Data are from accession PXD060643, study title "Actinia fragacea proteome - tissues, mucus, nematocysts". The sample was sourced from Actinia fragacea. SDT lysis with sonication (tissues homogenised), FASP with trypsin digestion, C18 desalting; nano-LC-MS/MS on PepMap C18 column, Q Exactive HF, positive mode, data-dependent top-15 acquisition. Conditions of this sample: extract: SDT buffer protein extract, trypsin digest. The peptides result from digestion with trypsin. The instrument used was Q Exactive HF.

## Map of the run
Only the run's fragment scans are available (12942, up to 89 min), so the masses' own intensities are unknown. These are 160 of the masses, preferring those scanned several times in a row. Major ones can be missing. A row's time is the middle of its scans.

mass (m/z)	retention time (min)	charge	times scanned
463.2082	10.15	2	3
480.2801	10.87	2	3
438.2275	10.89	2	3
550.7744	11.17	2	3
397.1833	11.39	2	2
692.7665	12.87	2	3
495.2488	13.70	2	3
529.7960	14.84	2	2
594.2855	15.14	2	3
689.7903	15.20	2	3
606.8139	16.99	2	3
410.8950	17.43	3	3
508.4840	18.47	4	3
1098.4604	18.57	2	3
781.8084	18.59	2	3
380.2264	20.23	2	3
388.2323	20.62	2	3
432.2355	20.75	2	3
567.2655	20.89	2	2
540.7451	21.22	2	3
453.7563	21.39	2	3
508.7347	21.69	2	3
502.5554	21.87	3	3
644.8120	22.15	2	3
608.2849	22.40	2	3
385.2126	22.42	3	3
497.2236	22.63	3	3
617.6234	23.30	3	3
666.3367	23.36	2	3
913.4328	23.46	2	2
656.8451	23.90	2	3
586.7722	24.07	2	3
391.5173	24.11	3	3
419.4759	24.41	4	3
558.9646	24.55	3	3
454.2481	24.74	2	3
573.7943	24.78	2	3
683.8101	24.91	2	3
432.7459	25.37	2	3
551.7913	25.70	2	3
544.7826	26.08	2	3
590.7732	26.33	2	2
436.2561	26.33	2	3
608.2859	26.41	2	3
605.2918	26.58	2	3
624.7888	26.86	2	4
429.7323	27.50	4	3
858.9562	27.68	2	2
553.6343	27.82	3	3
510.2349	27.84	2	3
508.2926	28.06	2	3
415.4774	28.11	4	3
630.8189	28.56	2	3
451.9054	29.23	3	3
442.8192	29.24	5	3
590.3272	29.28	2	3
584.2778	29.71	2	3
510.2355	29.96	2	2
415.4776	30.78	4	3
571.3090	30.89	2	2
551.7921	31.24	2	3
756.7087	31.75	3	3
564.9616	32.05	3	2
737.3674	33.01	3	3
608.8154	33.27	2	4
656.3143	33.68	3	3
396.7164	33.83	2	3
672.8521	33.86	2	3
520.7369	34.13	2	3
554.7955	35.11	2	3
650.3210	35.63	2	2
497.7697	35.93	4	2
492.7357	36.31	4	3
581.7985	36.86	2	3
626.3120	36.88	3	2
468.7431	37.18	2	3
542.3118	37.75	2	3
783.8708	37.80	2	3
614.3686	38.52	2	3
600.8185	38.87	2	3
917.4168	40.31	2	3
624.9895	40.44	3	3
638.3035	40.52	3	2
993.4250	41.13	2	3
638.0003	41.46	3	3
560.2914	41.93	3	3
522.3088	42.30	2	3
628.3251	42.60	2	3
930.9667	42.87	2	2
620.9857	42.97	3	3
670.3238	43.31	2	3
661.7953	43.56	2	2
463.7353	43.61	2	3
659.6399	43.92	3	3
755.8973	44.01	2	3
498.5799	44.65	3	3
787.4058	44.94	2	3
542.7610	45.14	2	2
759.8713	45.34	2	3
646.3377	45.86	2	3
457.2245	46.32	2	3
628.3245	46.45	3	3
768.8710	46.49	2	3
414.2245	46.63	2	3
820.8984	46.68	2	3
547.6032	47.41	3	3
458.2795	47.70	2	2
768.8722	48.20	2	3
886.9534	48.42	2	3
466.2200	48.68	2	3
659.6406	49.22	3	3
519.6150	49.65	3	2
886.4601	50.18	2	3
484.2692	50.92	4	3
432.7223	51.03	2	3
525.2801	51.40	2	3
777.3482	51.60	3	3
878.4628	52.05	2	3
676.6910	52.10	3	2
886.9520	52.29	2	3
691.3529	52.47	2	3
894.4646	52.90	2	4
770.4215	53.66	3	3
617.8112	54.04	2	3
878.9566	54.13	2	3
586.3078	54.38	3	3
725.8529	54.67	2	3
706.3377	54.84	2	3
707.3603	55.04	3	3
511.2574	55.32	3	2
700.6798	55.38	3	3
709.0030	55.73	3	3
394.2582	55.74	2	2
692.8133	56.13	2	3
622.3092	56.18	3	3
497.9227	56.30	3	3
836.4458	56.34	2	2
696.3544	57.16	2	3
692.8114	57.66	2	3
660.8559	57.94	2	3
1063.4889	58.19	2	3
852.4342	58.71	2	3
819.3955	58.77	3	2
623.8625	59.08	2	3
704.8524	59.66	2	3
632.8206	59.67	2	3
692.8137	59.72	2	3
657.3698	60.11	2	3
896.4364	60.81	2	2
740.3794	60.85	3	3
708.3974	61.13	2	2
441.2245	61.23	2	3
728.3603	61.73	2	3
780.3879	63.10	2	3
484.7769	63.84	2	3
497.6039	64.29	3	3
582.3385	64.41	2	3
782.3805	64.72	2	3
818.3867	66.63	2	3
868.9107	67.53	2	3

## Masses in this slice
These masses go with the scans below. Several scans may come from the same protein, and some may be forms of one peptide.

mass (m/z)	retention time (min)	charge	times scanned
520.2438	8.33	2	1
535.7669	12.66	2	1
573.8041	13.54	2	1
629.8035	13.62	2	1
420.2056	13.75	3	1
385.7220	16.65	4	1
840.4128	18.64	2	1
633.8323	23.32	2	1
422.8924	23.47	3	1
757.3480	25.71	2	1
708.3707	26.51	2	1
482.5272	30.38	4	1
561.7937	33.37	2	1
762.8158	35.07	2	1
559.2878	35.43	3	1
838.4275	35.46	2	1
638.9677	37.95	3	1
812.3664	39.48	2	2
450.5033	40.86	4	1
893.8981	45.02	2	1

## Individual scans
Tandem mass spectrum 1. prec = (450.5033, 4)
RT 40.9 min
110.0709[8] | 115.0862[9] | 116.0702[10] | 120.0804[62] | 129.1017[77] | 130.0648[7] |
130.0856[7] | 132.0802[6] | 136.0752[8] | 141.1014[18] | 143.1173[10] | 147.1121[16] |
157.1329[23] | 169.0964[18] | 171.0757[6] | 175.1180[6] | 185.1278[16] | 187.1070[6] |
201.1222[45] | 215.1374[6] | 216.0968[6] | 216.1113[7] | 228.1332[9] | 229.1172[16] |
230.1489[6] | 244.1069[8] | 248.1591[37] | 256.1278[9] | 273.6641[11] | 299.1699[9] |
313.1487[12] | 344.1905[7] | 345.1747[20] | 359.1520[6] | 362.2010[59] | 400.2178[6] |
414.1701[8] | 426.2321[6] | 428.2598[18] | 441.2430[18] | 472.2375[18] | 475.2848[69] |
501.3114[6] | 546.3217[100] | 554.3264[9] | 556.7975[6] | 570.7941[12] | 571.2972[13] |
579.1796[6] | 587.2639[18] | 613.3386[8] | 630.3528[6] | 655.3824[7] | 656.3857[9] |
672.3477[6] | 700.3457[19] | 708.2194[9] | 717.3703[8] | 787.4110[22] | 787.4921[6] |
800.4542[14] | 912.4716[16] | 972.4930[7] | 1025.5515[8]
Ranked matches:
- DLKDDIKPASGLALNTK: 0.99
Source protein: Xin actin-binding repeat-containing protein 2-like isoform X2 (LOC116287130, A0A6P8H2I3, Actinia tenebrosa)
Fragment ions: 116.0702: y2-17(2+), 129.1017: y1-18, 130.0856: y1-17, 141.1014: internal PA-28, 147.1121: y1, 157.1329: internal LA-28, 169.0964: internal PA, 185.1278: internal LA, 201.1222: a2, 216.0968: internal NT, 228.1332: internal LN, 229.1172: b2, 230.1489: y2-18, 248.1591: y2, 256.1278: internal PAS, 273.6641: y5(2+), 299.1699: internal ALN, 313.1487: internal PASG, 344.1905: y3-18, 345.1747: y3-17, 359.1520: internal KDD, 362.2010: y3, 400.2178: internal ALNT, 426.2321: internal PASGL, 472.2375: b4, 475.2848: y4, 546.3217: y5, 570.7941: b11(2+), 571.2972: b11(2+) iso1, 587.2639: b5, 672.3477: a6, 700.3457: b6

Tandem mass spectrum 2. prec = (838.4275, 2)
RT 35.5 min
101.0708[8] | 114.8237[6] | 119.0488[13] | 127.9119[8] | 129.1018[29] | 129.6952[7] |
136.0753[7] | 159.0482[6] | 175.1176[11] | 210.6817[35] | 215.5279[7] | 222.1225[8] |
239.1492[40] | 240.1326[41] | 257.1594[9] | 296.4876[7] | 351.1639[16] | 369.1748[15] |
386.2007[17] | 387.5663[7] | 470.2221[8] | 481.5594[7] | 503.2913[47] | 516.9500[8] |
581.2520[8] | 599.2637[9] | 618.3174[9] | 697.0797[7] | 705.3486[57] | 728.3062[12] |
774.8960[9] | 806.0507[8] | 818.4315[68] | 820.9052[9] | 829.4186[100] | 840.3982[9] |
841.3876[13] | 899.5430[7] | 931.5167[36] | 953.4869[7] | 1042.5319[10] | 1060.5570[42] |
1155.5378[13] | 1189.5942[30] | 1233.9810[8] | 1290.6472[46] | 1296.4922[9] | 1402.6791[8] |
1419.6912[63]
Ranked matches:
- QKETEEILSDSGLAR: 0.99
Source protein: Xin actin-binding repeat-containing protein 2-like isoform X2 (LOC116287130, A0A6P8H2I3, Actinia tenebrosa)
Fragment ions: 101.0708: a1, 175.1176: y1, 239.1492: b2-18, 240.1326: b2-17, 257.1594: b2, 369.1748: b3-17, 386.2007: b3, 470.2221: b4-17, 503.2913: y5, 599.2637: b5-17, 618.3174: y6, 705.3486: y7, 728.3062: b6-17, 818.4315: y8, 829.4186: prec-18(2+), 840.3982: b7-18, 841.3876: b7-17, 931.5167: y9, 953.4869: b8-18, 1060.5570: y10, 1155.5378: b10-18, 1189.5942: y11, 1290.6472: y12, 1419.6912: y13

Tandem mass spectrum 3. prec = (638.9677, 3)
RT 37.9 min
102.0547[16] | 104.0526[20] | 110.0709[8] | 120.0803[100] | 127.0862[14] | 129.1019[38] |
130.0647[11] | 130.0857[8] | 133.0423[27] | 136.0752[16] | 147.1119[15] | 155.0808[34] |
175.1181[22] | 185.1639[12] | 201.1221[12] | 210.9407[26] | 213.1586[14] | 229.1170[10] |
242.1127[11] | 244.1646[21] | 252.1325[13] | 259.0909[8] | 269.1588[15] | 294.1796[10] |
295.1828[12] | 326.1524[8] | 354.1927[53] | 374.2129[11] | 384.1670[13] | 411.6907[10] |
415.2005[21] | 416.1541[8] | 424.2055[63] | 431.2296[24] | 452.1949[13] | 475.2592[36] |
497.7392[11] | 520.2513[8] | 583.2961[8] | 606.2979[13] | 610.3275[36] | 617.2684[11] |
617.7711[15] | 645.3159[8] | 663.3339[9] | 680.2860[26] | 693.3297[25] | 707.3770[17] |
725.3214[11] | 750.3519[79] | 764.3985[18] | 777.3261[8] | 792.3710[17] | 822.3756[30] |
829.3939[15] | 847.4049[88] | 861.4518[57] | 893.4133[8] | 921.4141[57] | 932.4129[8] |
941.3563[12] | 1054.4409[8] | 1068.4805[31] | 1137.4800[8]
Ranked matches:
- KYIEEEEFPGSMTAQR: 0.99
Source protein: Xin actin-binding repeat-containing protein 2-like isoform X2 (LOC116287130, A0A6P8H2I3, Actinia tenebrosa)
Fragment ions: 102.0547: immonium E, 104.0526: immonium M, 120.0803: immonium F, 127.0862: internal PG-28, 136.0752: immonium Y, 155.0808: internal PG, 175.1181: y1, 242.1127: internal PGS, 259.0909: internal EE, 374.2129: y3, 415.2005: y8-18(2+), 424.2055: y8(2+), 475.2592: y4, 497.7392: y9(2+), 606.2979: y5, 617.7711: y11-18(2+), 645.3159: b5-18, 663.3339: b5, 693.3297: y6, 750.3519: y7, 792.3710: b6, 829.3939: y8-18, 847.4049: y8, 893.4133: a7, 921.4141: b7, 1068.4805: b8

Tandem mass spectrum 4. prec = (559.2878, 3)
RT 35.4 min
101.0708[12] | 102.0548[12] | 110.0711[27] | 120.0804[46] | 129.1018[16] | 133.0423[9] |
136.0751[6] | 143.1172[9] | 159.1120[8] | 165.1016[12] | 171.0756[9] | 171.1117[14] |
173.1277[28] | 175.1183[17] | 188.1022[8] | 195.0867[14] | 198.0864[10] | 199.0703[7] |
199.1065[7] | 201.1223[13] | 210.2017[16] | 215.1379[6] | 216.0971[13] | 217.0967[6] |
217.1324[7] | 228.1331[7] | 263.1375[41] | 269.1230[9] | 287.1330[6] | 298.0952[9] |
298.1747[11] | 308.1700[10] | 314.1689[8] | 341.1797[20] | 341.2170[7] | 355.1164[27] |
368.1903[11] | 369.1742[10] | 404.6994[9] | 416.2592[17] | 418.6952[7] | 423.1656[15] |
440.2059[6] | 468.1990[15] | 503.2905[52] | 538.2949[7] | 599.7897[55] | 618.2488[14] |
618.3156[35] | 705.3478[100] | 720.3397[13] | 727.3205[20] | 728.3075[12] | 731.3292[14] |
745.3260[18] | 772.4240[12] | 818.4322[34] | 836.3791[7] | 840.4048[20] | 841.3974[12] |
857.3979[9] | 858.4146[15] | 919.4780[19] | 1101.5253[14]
Same neutral mass as scan 2, at another charge and at about the same time. Shared peaks include that scan's y1, y5, y6, y7 and y8.
Ranked matches:
- QKETEEILSDSGLAR: 0.99
Source protein: Xin actin-binding repeat-containing protein 2-like isoform X2 (LOC116287130, A0A6P8H2I3, Actinia tenebrosa)
Fragment ions: 101.0708: a1, 102.0548: immonium E, 120.0804: b2-18(2+), 143.1172: internal GL-28, 171.1117: internal GL, 173.1277: internal LS-28, 175.1183: y1, 201.1223: internal LS, 368.1903: b3-18, 369.1742: b3-17, 416.2592: y4, 503.2905: y5, 618.3156: y6, 705.3478: y7, 727.3205: b6-18, 728.3075: b6-17, 745.3260: b6, 818.4322: y8, 840.4048: b7-18, 858.4146: b7

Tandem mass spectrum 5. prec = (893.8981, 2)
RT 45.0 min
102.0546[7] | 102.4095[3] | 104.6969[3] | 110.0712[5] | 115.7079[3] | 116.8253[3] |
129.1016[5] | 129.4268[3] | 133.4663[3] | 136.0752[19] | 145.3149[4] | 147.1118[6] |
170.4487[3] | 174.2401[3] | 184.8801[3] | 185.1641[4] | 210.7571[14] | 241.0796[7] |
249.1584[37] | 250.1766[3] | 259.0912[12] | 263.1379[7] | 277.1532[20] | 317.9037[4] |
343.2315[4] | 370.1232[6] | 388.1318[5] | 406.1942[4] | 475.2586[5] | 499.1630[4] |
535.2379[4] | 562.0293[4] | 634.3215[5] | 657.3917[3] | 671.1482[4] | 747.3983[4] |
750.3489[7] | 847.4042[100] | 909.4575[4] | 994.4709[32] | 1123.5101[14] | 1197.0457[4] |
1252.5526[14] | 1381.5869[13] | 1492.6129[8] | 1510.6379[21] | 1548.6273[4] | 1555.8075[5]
Against scan 3, this peptide measures about 128.10 Da lighter. Shared peaks include that scan's y4, y7 and y8. Shifted by that mass: that scan's b5 to 535.2379 (b4 here).
Ranked matches:
- YIEEEEFPGSMTAQR: 0.99
Source protein: Xin actin-binding repeat-containing protein 2-like isoform X2 (LOC116287130, A0A6P8H2I3, Actinia tenebrosa)
Fragment ions: 102.0546: immonium E, 136.0752: immonium Y, 241.0796: internal EE-18, 249.1584: a2, 259.0912: internal EE, 277.1532: b2, 370.1232: internal EEE-18, 388.1318: internal EEE, 406.1942: b3, 475.2586: y4, 535.2379: b4, 750.3489: y7, 847.4042: y8, 994.4709: y9, 1123.5101: y10, 1252.5526: y11, 1381.5869: y12, 1492.6129: y13-18, 1510.6379: y13

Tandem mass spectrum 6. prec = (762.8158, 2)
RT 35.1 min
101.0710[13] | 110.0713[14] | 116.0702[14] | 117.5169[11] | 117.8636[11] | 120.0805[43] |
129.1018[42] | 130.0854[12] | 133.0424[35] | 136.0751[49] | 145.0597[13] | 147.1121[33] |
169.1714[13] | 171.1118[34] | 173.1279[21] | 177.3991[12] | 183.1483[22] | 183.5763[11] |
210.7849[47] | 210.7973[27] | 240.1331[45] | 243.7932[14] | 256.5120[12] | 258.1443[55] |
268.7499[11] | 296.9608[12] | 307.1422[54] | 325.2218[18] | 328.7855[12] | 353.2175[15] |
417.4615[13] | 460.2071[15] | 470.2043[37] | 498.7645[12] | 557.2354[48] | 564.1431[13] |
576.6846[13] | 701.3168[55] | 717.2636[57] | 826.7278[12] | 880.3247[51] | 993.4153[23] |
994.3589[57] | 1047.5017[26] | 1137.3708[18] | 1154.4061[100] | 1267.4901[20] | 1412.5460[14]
Ranked matches:
- LGSLC[Carbamidomethyl]NYC[Carbamidomethyl]SYC[Carbamidomethyl]K: 0.99
Source protein: Sarcoplasmic reticulum histidine-rich calcium-binding protein-like (LOC116286863, A0A6P8H0V3, Actinia tenebrosa)
Fragment ions: 129.1018: y1-18, 130.0854: y1-17, 133.0424: immonium C(cam), 136.0751: immonium Y, 145.0597: internal GS, 147.1121: y1, 171.1118: b2, 240.1331: b3-18, 258.1443: b3, 307.1422: y2, 353.2175: b4-18, 470.2043: y3, 557.2354: y4, 717.2636: y5, 880.3247: y6, 994.3589: y7, 1137.3708: y8-17, 1154.4061: y8, 1267.4901: y9

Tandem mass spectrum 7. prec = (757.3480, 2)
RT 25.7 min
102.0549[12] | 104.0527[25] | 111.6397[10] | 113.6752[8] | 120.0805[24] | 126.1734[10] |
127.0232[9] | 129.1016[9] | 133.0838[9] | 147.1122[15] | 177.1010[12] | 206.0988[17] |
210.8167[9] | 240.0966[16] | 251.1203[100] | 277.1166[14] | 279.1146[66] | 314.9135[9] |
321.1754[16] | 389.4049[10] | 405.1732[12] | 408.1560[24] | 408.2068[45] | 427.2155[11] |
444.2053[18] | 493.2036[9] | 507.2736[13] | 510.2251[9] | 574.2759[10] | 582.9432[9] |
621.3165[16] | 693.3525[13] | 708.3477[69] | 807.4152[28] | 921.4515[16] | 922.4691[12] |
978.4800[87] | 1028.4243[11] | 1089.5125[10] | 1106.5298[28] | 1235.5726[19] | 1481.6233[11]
Ranked matches:
- MFEQGNVSNVSSSK: 0.99
Source protein: Xin actin-binding repeat-containing protein 2-like isoform X2 (LOC116287130, A0A6P8H2I3, Actinia tenebrosa)
Fragment ions: 102.0549: immonium E, 104.0527: immonium M, 120.0805: immonium F, 129.1016: y1-18, 147.1122: y1, 251.1203: a2, 277.1166: internal FE, 279.1146: b2, 321.1754: y3, 405.1732: internal FEQ, 408.1560: b3, 408.2068: y4, 507.2736: y5, 621.3165: y6, 708.3477: y7, 807.4152: y8, 921.4515: y9, 978.4800: y10, 1089.5125: y11-17, 1106.5298: y11, 1235.5726: y12

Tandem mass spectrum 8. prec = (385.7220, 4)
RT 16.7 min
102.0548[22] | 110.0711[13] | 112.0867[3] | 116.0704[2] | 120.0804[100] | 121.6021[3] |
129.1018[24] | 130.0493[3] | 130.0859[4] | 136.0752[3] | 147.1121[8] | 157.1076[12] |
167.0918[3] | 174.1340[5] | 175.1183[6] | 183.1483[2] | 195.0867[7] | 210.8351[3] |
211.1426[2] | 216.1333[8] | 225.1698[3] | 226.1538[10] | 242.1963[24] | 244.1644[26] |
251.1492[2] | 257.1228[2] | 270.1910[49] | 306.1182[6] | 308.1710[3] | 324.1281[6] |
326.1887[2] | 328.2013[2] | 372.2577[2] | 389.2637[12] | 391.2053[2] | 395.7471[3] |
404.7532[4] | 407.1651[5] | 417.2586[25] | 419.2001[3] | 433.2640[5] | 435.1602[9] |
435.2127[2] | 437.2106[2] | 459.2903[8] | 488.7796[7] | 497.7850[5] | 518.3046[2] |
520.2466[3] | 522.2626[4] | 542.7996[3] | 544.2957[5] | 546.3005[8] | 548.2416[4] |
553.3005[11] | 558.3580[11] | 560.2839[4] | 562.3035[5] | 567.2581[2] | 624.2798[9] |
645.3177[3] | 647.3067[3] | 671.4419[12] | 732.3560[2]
Ranked matches:
- RIFEEGHLVSKPK: 0.99
Source protein: Xin actin-binding repeat-containing protein 2-like isoform X2 (LOC116287130, A0A6P8H2I3, Actinia tenebrosa)
Fragment ions: 102.0548: immonium E, 110.0711: immonium H, 112.0867: immonium R-17, 120.0804: immonium F, 129.1018: y1-18, 130.0859: y1-17, 147.1121: y1, 167.0918: internal GH-28, 195.0867: internal GH, 216.1333: internal SK, 226.1538: y2-18, 242.1963: a2, 244.1644: y2, 251.1492: internal HL, 270.1910: b2, 306.1182: internal EGH-18, 308.1710: internal GHL, 324.1281: internal EGH, 372.2577: y3, 389.2637: a3, 395.7471: y7-18(2+), 404.7532: y7(2+), 417.2586: b3, 433.2640: y8(2+), 435.2127: b7(2+), 437.2106: internal EGHL, 459.2903: y4, 488.7796: y9-18(2+), 497.7850: y9(2+), 518.3046: a4, 546.3005: b4, 553.3005: y10-18(2+), 558.3580: y5, 562.3035: y10(2+), 671.4419: y6

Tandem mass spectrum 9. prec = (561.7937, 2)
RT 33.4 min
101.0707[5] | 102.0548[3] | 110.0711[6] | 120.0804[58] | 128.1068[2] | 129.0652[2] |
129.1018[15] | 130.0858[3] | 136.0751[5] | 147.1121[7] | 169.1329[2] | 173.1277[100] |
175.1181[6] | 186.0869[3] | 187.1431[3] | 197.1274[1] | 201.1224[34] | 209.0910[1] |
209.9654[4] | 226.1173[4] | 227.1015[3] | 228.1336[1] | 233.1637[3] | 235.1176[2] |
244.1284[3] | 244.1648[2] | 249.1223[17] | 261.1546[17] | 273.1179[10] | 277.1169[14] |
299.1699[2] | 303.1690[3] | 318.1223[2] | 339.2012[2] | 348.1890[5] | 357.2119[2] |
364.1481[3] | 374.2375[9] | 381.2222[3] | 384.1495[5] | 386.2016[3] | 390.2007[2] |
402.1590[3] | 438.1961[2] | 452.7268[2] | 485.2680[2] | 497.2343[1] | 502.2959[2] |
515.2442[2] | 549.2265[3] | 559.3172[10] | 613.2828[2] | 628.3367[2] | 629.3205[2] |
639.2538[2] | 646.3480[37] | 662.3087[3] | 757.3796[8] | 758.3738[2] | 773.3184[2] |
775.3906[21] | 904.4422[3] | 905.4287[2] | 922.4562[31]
Ranked matches:
- SLFESGQLNK: 0.99
Source protein: Xin actin-binding repeat-containing protein 2-like isoform X2 (LOC116287130, A0A6P8H2I3, Actinia tenebrosa)
Fragment ions: 101.0707: immonium Q, 102.0548: immonium E, 120.0804: immonium F, 129.1018: y1-18, 130.0858: y1-17, 147.1121: y1, 173.1277: a2, 186.0869: internal GQ, 201.1224: b2, 228.1336: internal LN, 244.1284: y2-17, 249.1223: internal FE-28, 261.1546: y2, 273.1179: internal SGQ, 277.1169: internal FE, 299.1699: internal GQL, 348.1890: b3, 357.2119: y3-17, 364.1481: internal FES, 374.2375: y3, 386.2016: internal SGQL, 390.2007: internal LFE, 402.1590: internal ESGQ, 452.7268: y8-18(2+), 485.2680: y4-17, 502.2959: y4, 559.3172: y5, 628.3367: y6-18, 629.3205: y6-17, 646.3480: y6, 757.3796: y7-18, 775.3906: y7, 904.4422: y8-18, 905.4287: y8-17, 922.4562: y8

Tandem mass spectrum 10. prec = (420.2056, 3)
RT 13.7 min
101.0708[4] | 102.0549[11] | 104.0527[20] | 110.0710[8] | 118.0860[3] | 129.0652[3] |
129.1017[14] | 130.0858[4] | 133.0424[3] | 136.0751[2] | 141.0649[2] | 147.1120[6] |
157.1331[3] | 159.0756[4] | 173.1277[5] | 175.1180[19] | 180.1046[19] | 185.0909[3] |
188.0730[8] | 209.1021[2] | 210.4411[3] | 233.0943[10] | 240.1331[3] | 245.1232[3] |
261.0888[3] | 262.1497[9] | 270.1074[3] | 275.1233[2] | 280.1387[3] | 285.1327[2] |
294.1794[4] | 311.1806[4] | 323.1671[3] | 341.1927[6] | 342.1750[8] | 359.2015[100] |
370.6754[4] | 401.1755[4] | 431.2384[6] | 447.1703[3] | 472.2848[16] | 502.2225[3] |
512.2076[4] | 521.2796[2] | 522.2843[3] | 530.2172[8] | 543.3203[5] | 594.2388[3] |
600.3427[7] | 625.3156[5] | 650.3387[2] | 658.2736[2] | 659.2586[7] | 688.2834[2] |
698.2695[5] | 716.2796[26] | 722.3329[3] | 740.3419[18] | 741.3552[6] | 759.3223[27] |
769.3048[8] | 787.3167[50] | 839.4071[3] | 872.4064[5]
Ranked matches:
- ERDEEGALPSR: 0.99
Source protein: Xin actin-binding repeat-containing protein 2-like isoform X2 (LOC116287130, A0A6P8H2I3, Actinia tenebrosa)
Fragment ions: 101.0708: internal GA-28, 102.0549: a1, 129.0652: internal GA, 175.1180: y1, 180.1046: y3(2+), 185.0909: internal PS, 245.1232: y2-17, 262.1497: y2, 341.1927: y3-18, 342.1750: y3-17, 359.2015: y3, 401.1755: b3, 472.2848: y4, 502.2225: a4, 512.2076: b4-18, 530.2172: b4, 543.3203: y5, 600.3427: y6, 659.2586: b5, 688.2834: a6, 698.2695: b6-18, 716.2796: b6, 759.3223: a7, 769.3048: b7-18, 787.3167: b7

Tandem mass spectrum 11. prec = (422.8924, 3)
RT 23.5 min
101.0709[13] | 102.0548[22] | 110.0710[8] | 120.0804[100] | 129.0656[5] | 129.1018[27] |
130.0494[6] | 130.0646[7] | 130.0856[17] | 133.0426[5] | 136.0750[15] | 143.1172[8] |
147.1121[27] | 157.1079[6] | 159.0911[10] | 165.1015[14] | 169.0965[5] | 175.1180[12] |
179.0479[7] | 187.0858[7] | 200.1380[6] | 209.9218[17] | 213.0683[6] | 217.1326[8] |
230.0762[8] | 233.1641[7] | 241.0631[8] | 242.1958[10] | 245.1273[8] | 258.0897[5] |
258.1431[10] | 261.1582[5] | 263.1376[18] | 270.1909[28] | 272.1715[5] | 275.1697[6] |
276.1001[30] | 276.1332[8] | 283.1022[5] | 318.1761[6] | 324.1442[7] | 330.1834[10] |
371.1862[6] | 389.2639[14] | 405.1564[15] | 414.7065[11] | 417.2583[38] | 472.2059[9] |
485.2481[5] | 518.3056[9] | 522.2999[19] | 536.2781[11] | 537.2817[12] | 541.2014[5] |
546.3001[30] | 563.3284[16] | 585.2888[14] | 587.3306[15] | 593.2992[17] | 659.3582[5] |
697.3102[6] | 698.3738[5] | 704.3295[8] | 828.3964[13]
Ranked matches:
- RLFEQGNFQK: 0.99
Source protein: Xin actin-binding repeat-containing protein 2-like isoform X2 (LOC116287130, A0A6P8H2I3, Actinia tenebrosa)
Fragment ions: 101.0709: immonium Q, 102.0548: immonium E, 120.0804: immonium F, 129.1018: y1-18, 130.0856: y1-17, 147.1121: y1, 233.1641: internal LF-28, 242.1958: a2, 258.1431: y2-17, 261.1582: internal LF, 270.1909: b2, 275.1697: y2, 276.1332: internal FQ, 389.2639: a3, 417.2583: b3, 518.3056: a4, 536.2781: y4, 546.3001: b4, 593.2992: y5, 704.3295: y6-17, 828.3964: b7-17

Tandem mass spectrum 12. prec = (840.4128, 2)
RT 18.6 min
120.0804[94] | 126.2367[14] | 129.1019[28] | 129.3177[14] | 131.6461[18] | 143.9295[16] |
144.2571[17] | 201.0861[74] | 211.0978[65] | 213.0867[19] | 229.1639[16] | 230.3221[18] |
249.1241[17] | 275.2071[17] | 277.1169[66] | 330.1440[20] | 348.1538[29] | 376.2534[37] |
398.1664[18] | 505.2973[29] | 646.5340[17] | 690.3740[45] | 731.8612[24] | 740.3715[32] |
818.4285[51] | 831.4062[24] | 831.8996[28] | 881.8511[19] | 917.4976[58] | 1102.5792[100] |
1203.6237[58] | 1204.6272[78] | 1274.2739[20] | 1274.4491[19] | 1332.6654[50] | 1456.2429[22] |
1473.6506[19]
Ranked matches:
- EAFETGQVQNAETKK: 0.99
Source protein: Xin actin-binding repeat-containing protein 2-like isoform X2 (LOC116287130, A0A6P8H2I3, Actinia tenebrosa)
Fragment ions: 120.0804: immonium F, 129.1019: y1-18, 201.0861: b2, 249.1241: internal FE-28, 275.2071: y2, 277.1169: internal FE, 330.1440: b3-18, 348.1538: b3, 376.2534: y3, 505.2973: y4, 690.3740: y6, 731.8612: y13-17(2+), 740.3715: y13(2+), 818.4285: y7, 831.4062: prec-18(2+), 831.8996: prec-17(2+), 917.4976: y8, 1102.5792: y10, 1203.6237: y11, 1204.6272: y11 iso1, 1332.6654: y12

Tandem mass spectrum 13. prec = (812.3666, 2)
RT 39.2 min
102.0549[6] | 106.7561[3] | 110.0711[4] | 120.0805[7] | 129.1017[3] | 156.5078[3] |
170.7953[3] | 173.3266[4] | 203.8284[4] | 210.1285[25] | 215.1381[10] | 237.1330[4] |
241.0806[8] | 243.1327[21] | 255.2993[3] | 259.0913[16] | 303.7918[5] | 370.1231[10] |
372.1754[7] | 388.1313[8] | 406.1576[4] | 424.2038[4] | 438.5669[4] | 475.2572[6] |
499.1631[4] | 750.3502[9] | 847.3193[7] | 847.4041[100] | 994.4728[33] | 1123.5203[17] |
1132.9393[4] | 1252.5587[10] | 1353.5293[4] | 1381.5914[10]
Compared with scan 5, this peptide measures about 163.06 Da lighter. Recurring here: that scan's y4, y7, y8, y9, y10, y11 and y12. Moved by the same mass: scan 5's b3 to 243.1327 (b2 here), b4 to 372.1754 (b3 here).
Ranked matches:
- IEEEEFPGSMTAQR: 0.99
Source protein: Xin actin-binding repeat-containing protein 2-like isoform X2 (LOC116287130, A0A6P8H2I3, Actinia tenebrosa)
Fragment ions: 102.0549: immonium E, 120.0805: immonium F, 215.1381: a2, 241.0806: internal EE-18, 243.1327: b2, 259.0913: internal EE, 370.1231: internal EEE-18, 372.1754: b3, 388.1313: internal EEE, 406.1576: internal EEF, 424.2038: y8(2+), 475.2572: y4, 750.3502: y7, 847.4041: y8, 994.4728: y9, 1123.5203: y10, 1252.5587: y11, 1381.5914: y12

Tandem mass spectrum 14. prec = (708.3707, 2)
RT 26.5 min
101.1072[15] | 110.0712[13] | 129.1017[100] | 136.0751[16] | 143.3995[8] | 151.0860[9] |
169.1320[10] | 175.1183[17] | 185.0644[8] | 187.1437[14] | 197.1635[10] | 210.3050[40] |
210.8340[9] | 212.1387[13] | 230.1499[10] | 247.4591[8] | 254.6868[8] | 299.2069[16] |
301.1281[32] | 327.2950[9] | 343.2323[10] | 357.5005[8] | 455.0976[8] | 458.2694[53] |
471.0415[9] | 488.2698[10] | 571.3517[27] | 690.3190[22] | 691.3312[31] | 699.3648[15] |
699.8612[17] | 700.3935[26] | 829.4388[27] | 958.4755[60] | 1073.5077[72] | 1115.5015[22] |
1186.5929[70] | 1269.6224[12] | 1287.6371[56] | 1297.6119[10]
Ranked matches: unidentified

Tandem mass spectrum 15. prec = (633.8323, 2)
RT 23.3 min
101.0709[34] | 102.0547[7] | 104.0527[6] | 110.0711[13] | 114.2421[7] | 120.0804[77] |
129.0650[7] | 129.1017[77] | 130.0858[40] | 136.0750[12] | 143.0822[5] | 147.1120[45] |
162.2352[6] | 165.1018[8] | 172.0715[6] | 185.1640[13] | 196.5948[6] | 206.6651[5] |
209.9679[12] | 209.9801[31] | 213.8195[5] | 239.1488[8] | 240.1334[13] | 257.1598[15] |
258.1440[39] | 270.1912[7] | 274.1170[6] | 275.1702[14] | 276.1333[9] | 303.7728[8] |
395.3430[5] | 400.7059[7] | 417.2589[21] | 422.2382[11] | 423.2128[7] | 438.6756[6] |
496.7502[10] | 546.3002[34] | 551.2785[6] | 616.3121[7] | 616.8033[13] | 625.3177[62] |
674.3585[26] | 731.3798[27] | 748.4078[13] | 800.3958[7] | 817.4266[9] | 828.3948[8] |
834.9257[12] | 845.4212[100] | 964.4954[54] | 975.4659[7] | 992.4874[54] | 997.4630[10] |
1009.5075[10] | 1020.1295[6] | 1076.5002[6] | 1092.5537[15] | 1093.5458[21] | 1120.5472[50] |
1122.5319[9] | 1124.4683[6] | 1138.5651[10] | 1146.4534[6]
The same neutral mass as scan 11, at another charge and at about the same time. Shared peaks include scan 11's b2, b3, b4, y1 and y2.
Ranked matches:
- RLFEQGNFQK: 0.99
Source protein: Xin actin-binding repeat-containing protein 2-like isoform X2 (LOC116287130, A0A6P8H2I3, Actinia tenebrosa)
Fragment ions: 101.0709: immonium Q, 102.0547: immonium E, 120.0804: immonium F, 129.1017: y1-18, 130.0858: y1-17, 147.1120: y1, 172.0715: internal GN, 257.1598: y2-18, 258.1440: y2-17, 270.1912: b2, 275.1702: y2, 276.1333: internal FQ, 417.2589: b3, 422.2382: y3, 423.2128: b7(2+), 496.7502: b8(2+), 546.3002: b4, 625.3177: prec-17(2+), 674.3585: b5, 731.3798: b6, 817.4266: a7, 828.3948: b7-17, 845.4212: b7, 964.4954: a8, 975.4659: b8-17, 992.4874: b8, 997.4630: y8, 1092.5537: a9, 1120.5472: b9

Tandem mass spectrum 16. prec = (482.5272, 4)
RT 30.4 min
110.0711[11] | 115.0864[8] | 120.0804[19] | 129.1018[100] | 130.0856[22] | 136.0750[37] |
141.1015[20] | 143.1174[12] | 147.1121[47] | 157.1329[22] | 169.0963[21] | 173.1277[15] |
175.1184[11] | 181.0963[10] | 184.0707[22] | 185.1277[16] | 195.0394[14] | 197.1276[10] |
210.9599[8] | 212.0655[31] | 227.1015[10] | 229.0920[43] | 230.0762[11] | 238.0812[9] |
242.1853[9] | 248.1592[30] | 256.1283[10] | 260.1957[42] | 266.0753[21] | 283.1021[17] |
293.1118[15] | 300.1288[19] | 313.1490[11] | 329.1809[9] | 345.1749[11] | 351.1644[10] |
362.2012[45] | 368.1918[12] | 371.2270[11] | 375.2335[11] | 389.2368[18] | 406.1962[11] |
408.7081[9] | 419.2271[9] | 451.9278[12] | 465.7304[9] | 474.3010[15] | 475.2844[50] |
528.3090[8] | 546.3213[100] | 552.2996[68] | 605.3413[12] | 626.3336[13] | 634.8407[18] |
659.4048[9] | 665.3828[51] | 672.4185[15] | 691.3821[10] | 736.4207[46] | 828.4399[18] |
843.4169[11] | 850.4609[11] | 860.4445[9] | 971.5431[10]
Compared with scan 1, this peptide measures about 128.10 Da heavier. Recurring here: scan 1's y1, y2, y3, y4 and y5. Shifted by that mass, divided by the ion's charge: that scan's b6 to 828.4399 (b7 here), b11(2+) to 634.8407 (b12(2+) here).
Ranked matches:
- KDLKDDIKPASGLALNTK: 0.90
Source protein: Xin actin-binding repeat-containing protein 2-like isoform X2 (LOC116287130, A0A6P8H2I3, Actinia tenebrosa)
Fragment ions: 129.1018: y1-18, 130.0856: y1-17, 147.1121: y1, 227.1015: b2-17, 248.1592: y2, 256.1283: internal PAS, 313.1490: internal PASG, 329.1809: internal LNT, 345.1749: y3-17, 362.2012: y3, 475.2844: y4, 528.3090: y5-18, 546.3213: y5, 626.3336: b12-17(2+), 634.8407: b12(2+), 659.4048: y6, 691.3821: b13(2+), 828.4399: b7, 971.5431: y10

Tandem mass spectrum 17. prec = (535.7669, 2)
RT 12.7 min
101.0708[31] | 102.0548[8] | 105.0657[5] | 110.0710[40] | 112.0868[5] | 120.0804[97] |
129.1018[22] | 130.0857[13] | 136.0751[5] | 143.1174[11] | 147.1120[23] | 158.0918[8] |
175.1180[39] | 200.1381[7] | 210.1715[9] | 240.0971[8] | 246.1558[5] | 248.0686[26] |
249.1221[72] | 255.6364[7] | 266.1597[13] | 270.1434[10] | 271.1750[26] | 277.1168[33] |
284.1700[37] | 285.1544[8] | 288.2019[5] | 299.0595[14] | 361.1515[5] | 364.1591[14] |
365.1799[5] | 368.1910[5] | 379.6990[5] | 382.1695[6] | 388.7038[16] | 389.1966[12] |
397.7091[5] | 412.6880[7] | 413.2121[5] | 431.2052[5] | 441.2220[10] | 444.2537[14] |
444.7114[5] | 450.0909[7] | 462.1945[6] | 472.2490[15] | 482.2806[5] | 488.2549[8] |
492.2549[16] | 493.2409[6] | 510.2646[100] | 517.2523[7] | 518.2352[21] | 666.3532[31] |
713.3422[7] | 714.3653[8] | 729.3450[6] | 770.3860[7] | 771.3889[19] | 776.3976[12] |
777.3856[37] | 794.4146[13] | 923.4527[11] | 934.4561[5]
Ranked matches:
- FEQGVPEHK: 0.99
Source protein: Xin actin-binding repeat-containing protein 2-like isoform X2 (LOC116287130, A0A6P8H2I3, Actinia tenebrosa)
Fragment ions: 101.0708: immonium Q, 102.0548: immonium E, 110.0710: immonium H, 120.0804: immonium F, 129.1018: y1-18, 130.0857: y1-17, 147.1120: y1, 249.1221: a2, 255.6364: y4(2+), 266.1597: y2-18, 277.1168: b2, 284.1700: y2, 285.1544: internal QGV, 364.1591: internal PEH, 388.7038: y7-18(2+), 389.1966: y7-17(2+), 397.7091: y7(2+), 413.2121: y3, 462.1945: b4, 492.2549: y4-18, 493.2409: y4-17, 510.2646: y4, 666.3532: y6, 776.3976: y7-18, 777.3856: y7-17, 794.4146: y7, 923.4527: y8

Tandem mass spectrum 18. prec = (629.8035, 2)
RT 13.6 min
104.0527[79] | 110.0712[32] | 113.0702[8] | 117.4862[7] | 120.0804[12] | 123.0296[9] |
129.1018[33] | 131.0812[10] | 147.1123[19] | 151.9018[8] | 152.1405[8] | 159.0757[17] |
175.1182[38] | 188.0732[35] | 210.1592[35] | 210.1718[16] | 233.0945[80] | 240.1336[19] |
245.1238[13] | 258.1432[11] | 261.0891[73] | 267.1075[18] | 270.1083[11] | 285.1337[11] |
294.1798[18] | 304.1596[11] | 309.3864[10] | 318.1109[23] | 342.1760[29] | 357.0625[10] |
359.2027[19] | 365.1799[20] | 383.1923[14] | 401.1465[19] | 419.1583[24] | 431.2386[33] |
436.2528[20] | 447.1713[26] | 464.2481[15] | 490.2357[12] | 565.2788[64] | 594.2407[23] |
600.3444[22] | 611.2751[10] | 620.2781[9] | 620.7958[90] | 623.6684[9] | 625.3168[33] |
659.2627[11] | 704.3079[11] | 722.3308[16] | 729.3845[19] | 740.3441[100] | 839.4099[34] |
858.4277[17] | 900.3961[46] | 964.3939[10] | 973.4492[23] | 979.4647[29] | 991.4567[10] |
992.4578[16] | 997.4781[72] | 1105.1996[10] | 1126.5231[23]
Same neutral mass as scan 10, at another charge and at about the same time. Shared peaks include scan 10's b5, y1, y3 and y6.
Ranked matches:
- ERDEEGALPSR: 0.99
Source protein: Xin actin-binding repeat-containing protein 2-like isoform X2 (LOC116287130, A0A6P8H2I3, Actinia tenebrosa)
Fragment ions: 175.1182: y1, 245.1238: y2-17, 342.1760: y3-17, 359.2027: y3, 565.2788: y10(2+), 600.3444: y6, 620.7958: prec-18(2+), 659.2627: b5, 729.3845: y7, 858.4277: y8, 900.3961: b8, 973.4492: y9

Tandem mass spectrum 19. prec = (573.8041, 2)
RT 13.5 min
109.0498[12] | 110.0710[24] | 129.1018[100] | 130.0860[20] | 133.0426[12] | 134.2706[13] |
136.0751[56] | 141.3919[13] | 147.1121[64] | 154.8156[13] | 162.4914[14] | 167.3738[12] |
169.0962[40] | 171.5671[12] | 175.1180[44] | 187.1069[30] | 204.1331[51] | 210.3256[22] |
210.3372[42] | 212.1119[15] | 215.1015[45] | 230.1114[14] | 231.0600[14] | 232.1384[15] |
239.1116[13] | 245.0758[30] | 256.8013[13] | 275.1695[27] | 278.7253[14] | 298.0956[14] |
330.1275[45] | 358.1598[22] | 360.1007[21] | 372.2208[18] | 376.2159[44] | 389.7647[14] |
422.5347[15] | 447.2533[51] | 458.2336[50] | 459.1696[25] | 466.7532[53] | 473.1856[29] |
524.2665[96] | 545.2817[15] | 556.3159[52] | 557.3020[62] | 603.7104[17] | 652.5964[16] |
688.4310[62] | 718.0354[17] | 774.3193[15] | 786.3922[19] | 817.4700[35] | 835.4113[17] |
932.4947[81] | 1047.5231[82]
Ranked matches:
- VDDELKATAGK: 0.99
Source protein: Xin actin-binding repeat-containing protein 2-like isoform X2 (LOC116287130, A0A6P8H2I3, Actinia tenebrosa)
Fragment ions: 129.1018: y1-18, 130.0860: y1-17, 147.1121: y1, 187.1069: a2, 204.1331: y2, 215.1015: b2, 230.1114: internal TAG, 231.0600: internal DD, 245.0758: internal DE, 275.1695: y3, 330.1275: b3, 358.1598: internal DEL, 360.1007: internal DDE, 372.2208: internal KATA, 376.2159: y4, 447.2533: y5, 459.1696: b4, 466.7532: y9(2+), 473.1856: internal DDEL, 524.2665: y10(2+), 688.4310: y7, 817.4700: y8, 932.4947: y9, 1047.5231: y10

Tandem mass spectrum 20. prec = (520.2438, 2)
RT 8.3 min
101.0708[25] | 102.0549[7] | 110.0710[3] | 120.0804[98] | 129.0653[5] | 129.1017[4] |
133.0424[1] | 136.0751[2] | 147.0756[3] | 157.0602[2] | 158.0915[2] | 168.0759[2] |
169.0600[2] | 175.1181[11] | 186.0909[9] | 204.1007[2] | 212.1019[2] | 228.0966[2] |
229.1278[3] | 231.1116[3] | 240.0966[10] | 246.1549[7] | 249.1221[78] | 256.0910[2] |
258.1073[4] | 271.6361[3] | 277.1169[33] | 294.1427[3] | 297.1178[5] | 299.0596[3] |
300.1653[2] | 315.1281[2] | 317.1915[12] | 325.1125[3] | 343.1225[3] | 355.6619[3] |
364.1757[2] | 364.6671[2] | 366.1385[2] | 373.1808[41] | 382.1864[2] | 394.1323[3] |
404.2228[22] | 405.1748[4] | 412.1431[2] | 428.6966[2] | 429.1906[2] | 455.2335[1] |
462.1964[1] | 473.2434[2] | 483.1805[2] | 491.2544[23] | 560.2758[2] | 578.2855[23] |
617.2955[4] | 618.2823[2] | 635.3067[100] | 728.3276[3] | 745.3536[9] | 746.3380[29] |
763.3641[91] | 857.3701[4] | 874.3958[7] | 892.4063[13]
Ranked matches:
- FEQGSSSAAR: 0.99
Source protein: Xin actin-binding repeat-containing protein 2-like isoform X2 (LOC116287130, A0A6P8H2I3, Actinia tenebrosa)
Fragment ions: 101.0708: immonium Q, 102.0549: immonium E, 120.0804: immonium F, 158.0915: y1-17, 175.1181: y1, 229.1278: y2-17, 240.0966: internal EQ-18, 246.1549: y2, 249.1221: a2, 258.1073: internal EQ, 277.1169: b2, 297.1178: internal EQG-18, 300.1653: y3-17, 315.1281: internal EQG, 317.1915: y3, 373.1808: y8-18(2+), 382.1864: y8(2+), 404.2228: y4, 405.1748: b3, 462.1964: b4, 473.2434: y5-18, 491.2544: y5, 560.2758: y6-18, 578.2855: y6, 617.2955: y7-18, 618.2823: y7-17, 635.3067: y7, 745.3536: y8-18, 746.3380: y8-17, 763.3641: y8, 874.3958: y9-18, 892.4063: y9

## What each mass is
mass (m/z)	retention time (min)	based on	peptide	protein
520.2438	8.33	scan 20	FEQGSSSAAR	Xin actin-binding repeat-containing protein 2-like isoform X2 (A0A6P8H2I3)
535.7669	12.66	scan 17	FEQGVPEHK	Xin actin-binding repeat-containing protein 2-like isoform X2 (A0A6P8H2I3)
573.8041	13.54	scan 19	VDDELKATAGK	Xin actin-binding repeat-containing protein 2-like isoform X2 (A0A6P8H2I3)
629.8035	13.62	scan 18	ERDEEGALPSR	Xin actin-binding repeat-containing protein 2-like isoform X2 (A0A6P8H2I3)
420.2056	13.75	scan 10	ERDEEGALPSR	Xin actin-binding repeat-containing protein 2-like isoform X2 (A0A6P8H2I3)
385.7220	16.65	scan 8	RIFEEGHLVSKPK	Xin actin-binding repeat-containing protein 2-like isoform X2 (A0A6P8H2I3)
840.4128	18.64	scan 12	EAFETGQVQNAETKK	Xin actin-binding repeat-containing protein 2-like isoform X2 (A0A6P8H2I3)
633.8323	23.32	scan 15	RLFEQGNFQK	Xin actin-binding repeat-containing protein 2-like isoform X2 (A0A6P8H2I3)
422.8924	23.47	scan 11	RLFEQGNFQK	Xin actin-binding repeat-containing protein 2-like isoform X2 (A0A6P8H2I3)
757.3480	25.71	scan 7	MFEQGNVSNVSSSK	Xin actin-binding repeat-containing protein 2-like isoform X2 (A0A6P8H2I3)
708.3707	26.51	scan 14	no label	-
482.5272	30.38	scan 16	KDLKDDIKPASGLALNTK	Xin actin-binding repeat-containing protein 2-like isoform X2 (A0A6P8H2I3)
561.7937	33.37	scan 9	SLFESGQLNK	Xin actin-binding repeat-containing protein 2-like isoform X2 (A0A6P8H2I3)
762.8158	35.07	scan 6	LGSLC[Carbamidomethyl]NYC[Carbamidomethyl]SYC[Carbamidomethyl]K	Sarcoplasmic reticulum histidine-rich calcium-binding protein-like (A0A6P8H0V3)
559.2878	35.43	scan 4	QKETEEILSDSGLAR	Xin actin-binding repeat-containing protein 2-like isoform X2 (A0A6P8H2I3)
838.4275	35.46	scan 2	QKETEEILSDSGLAR	Xin actin-binding repeat-containing protein 2-like isoform X2 (A0A6P8H2I3)
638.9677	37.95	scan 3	KYIEEEEFPGSMTAQR	Xin actin-binding repeat-containing protein 2-like isoform X2 (A0A6P8H2I3)
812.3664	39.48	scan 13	IEEEEFPGSMTAQR	Xin actin-binding repeat-containing protein 2-like isoform X2 (A0A6P8H2I3)
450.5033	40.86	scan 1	DLKDDIKPASGLALNTK	Xin actin-binding repeat-containing protein 2-like isoform X2 (A0A6P8H2I3)
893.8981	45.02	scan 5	YIEEEEFPGSMTAQR	Xin actin-binding repeat-containing protein 2-like isoform X2 (A0A6P8H2I3)

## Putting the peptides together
- Scans 1, 2, 3, 4, 5, 7, 8, 9, 10, 11, 12, 13, 15, 16, 17, 18, 19 and 20: 15 peptides of Xin actin-binding repeat-containing protein 2-like isoform X2 (LOC116287130, A0A6P8H2I3, Actinia tenebrosa). These scans cover residues 158-189, 191-215, 257-266, 280-294, 379-389, 427-436, 589-597, 653-681 and 720-729 of its 838 residues.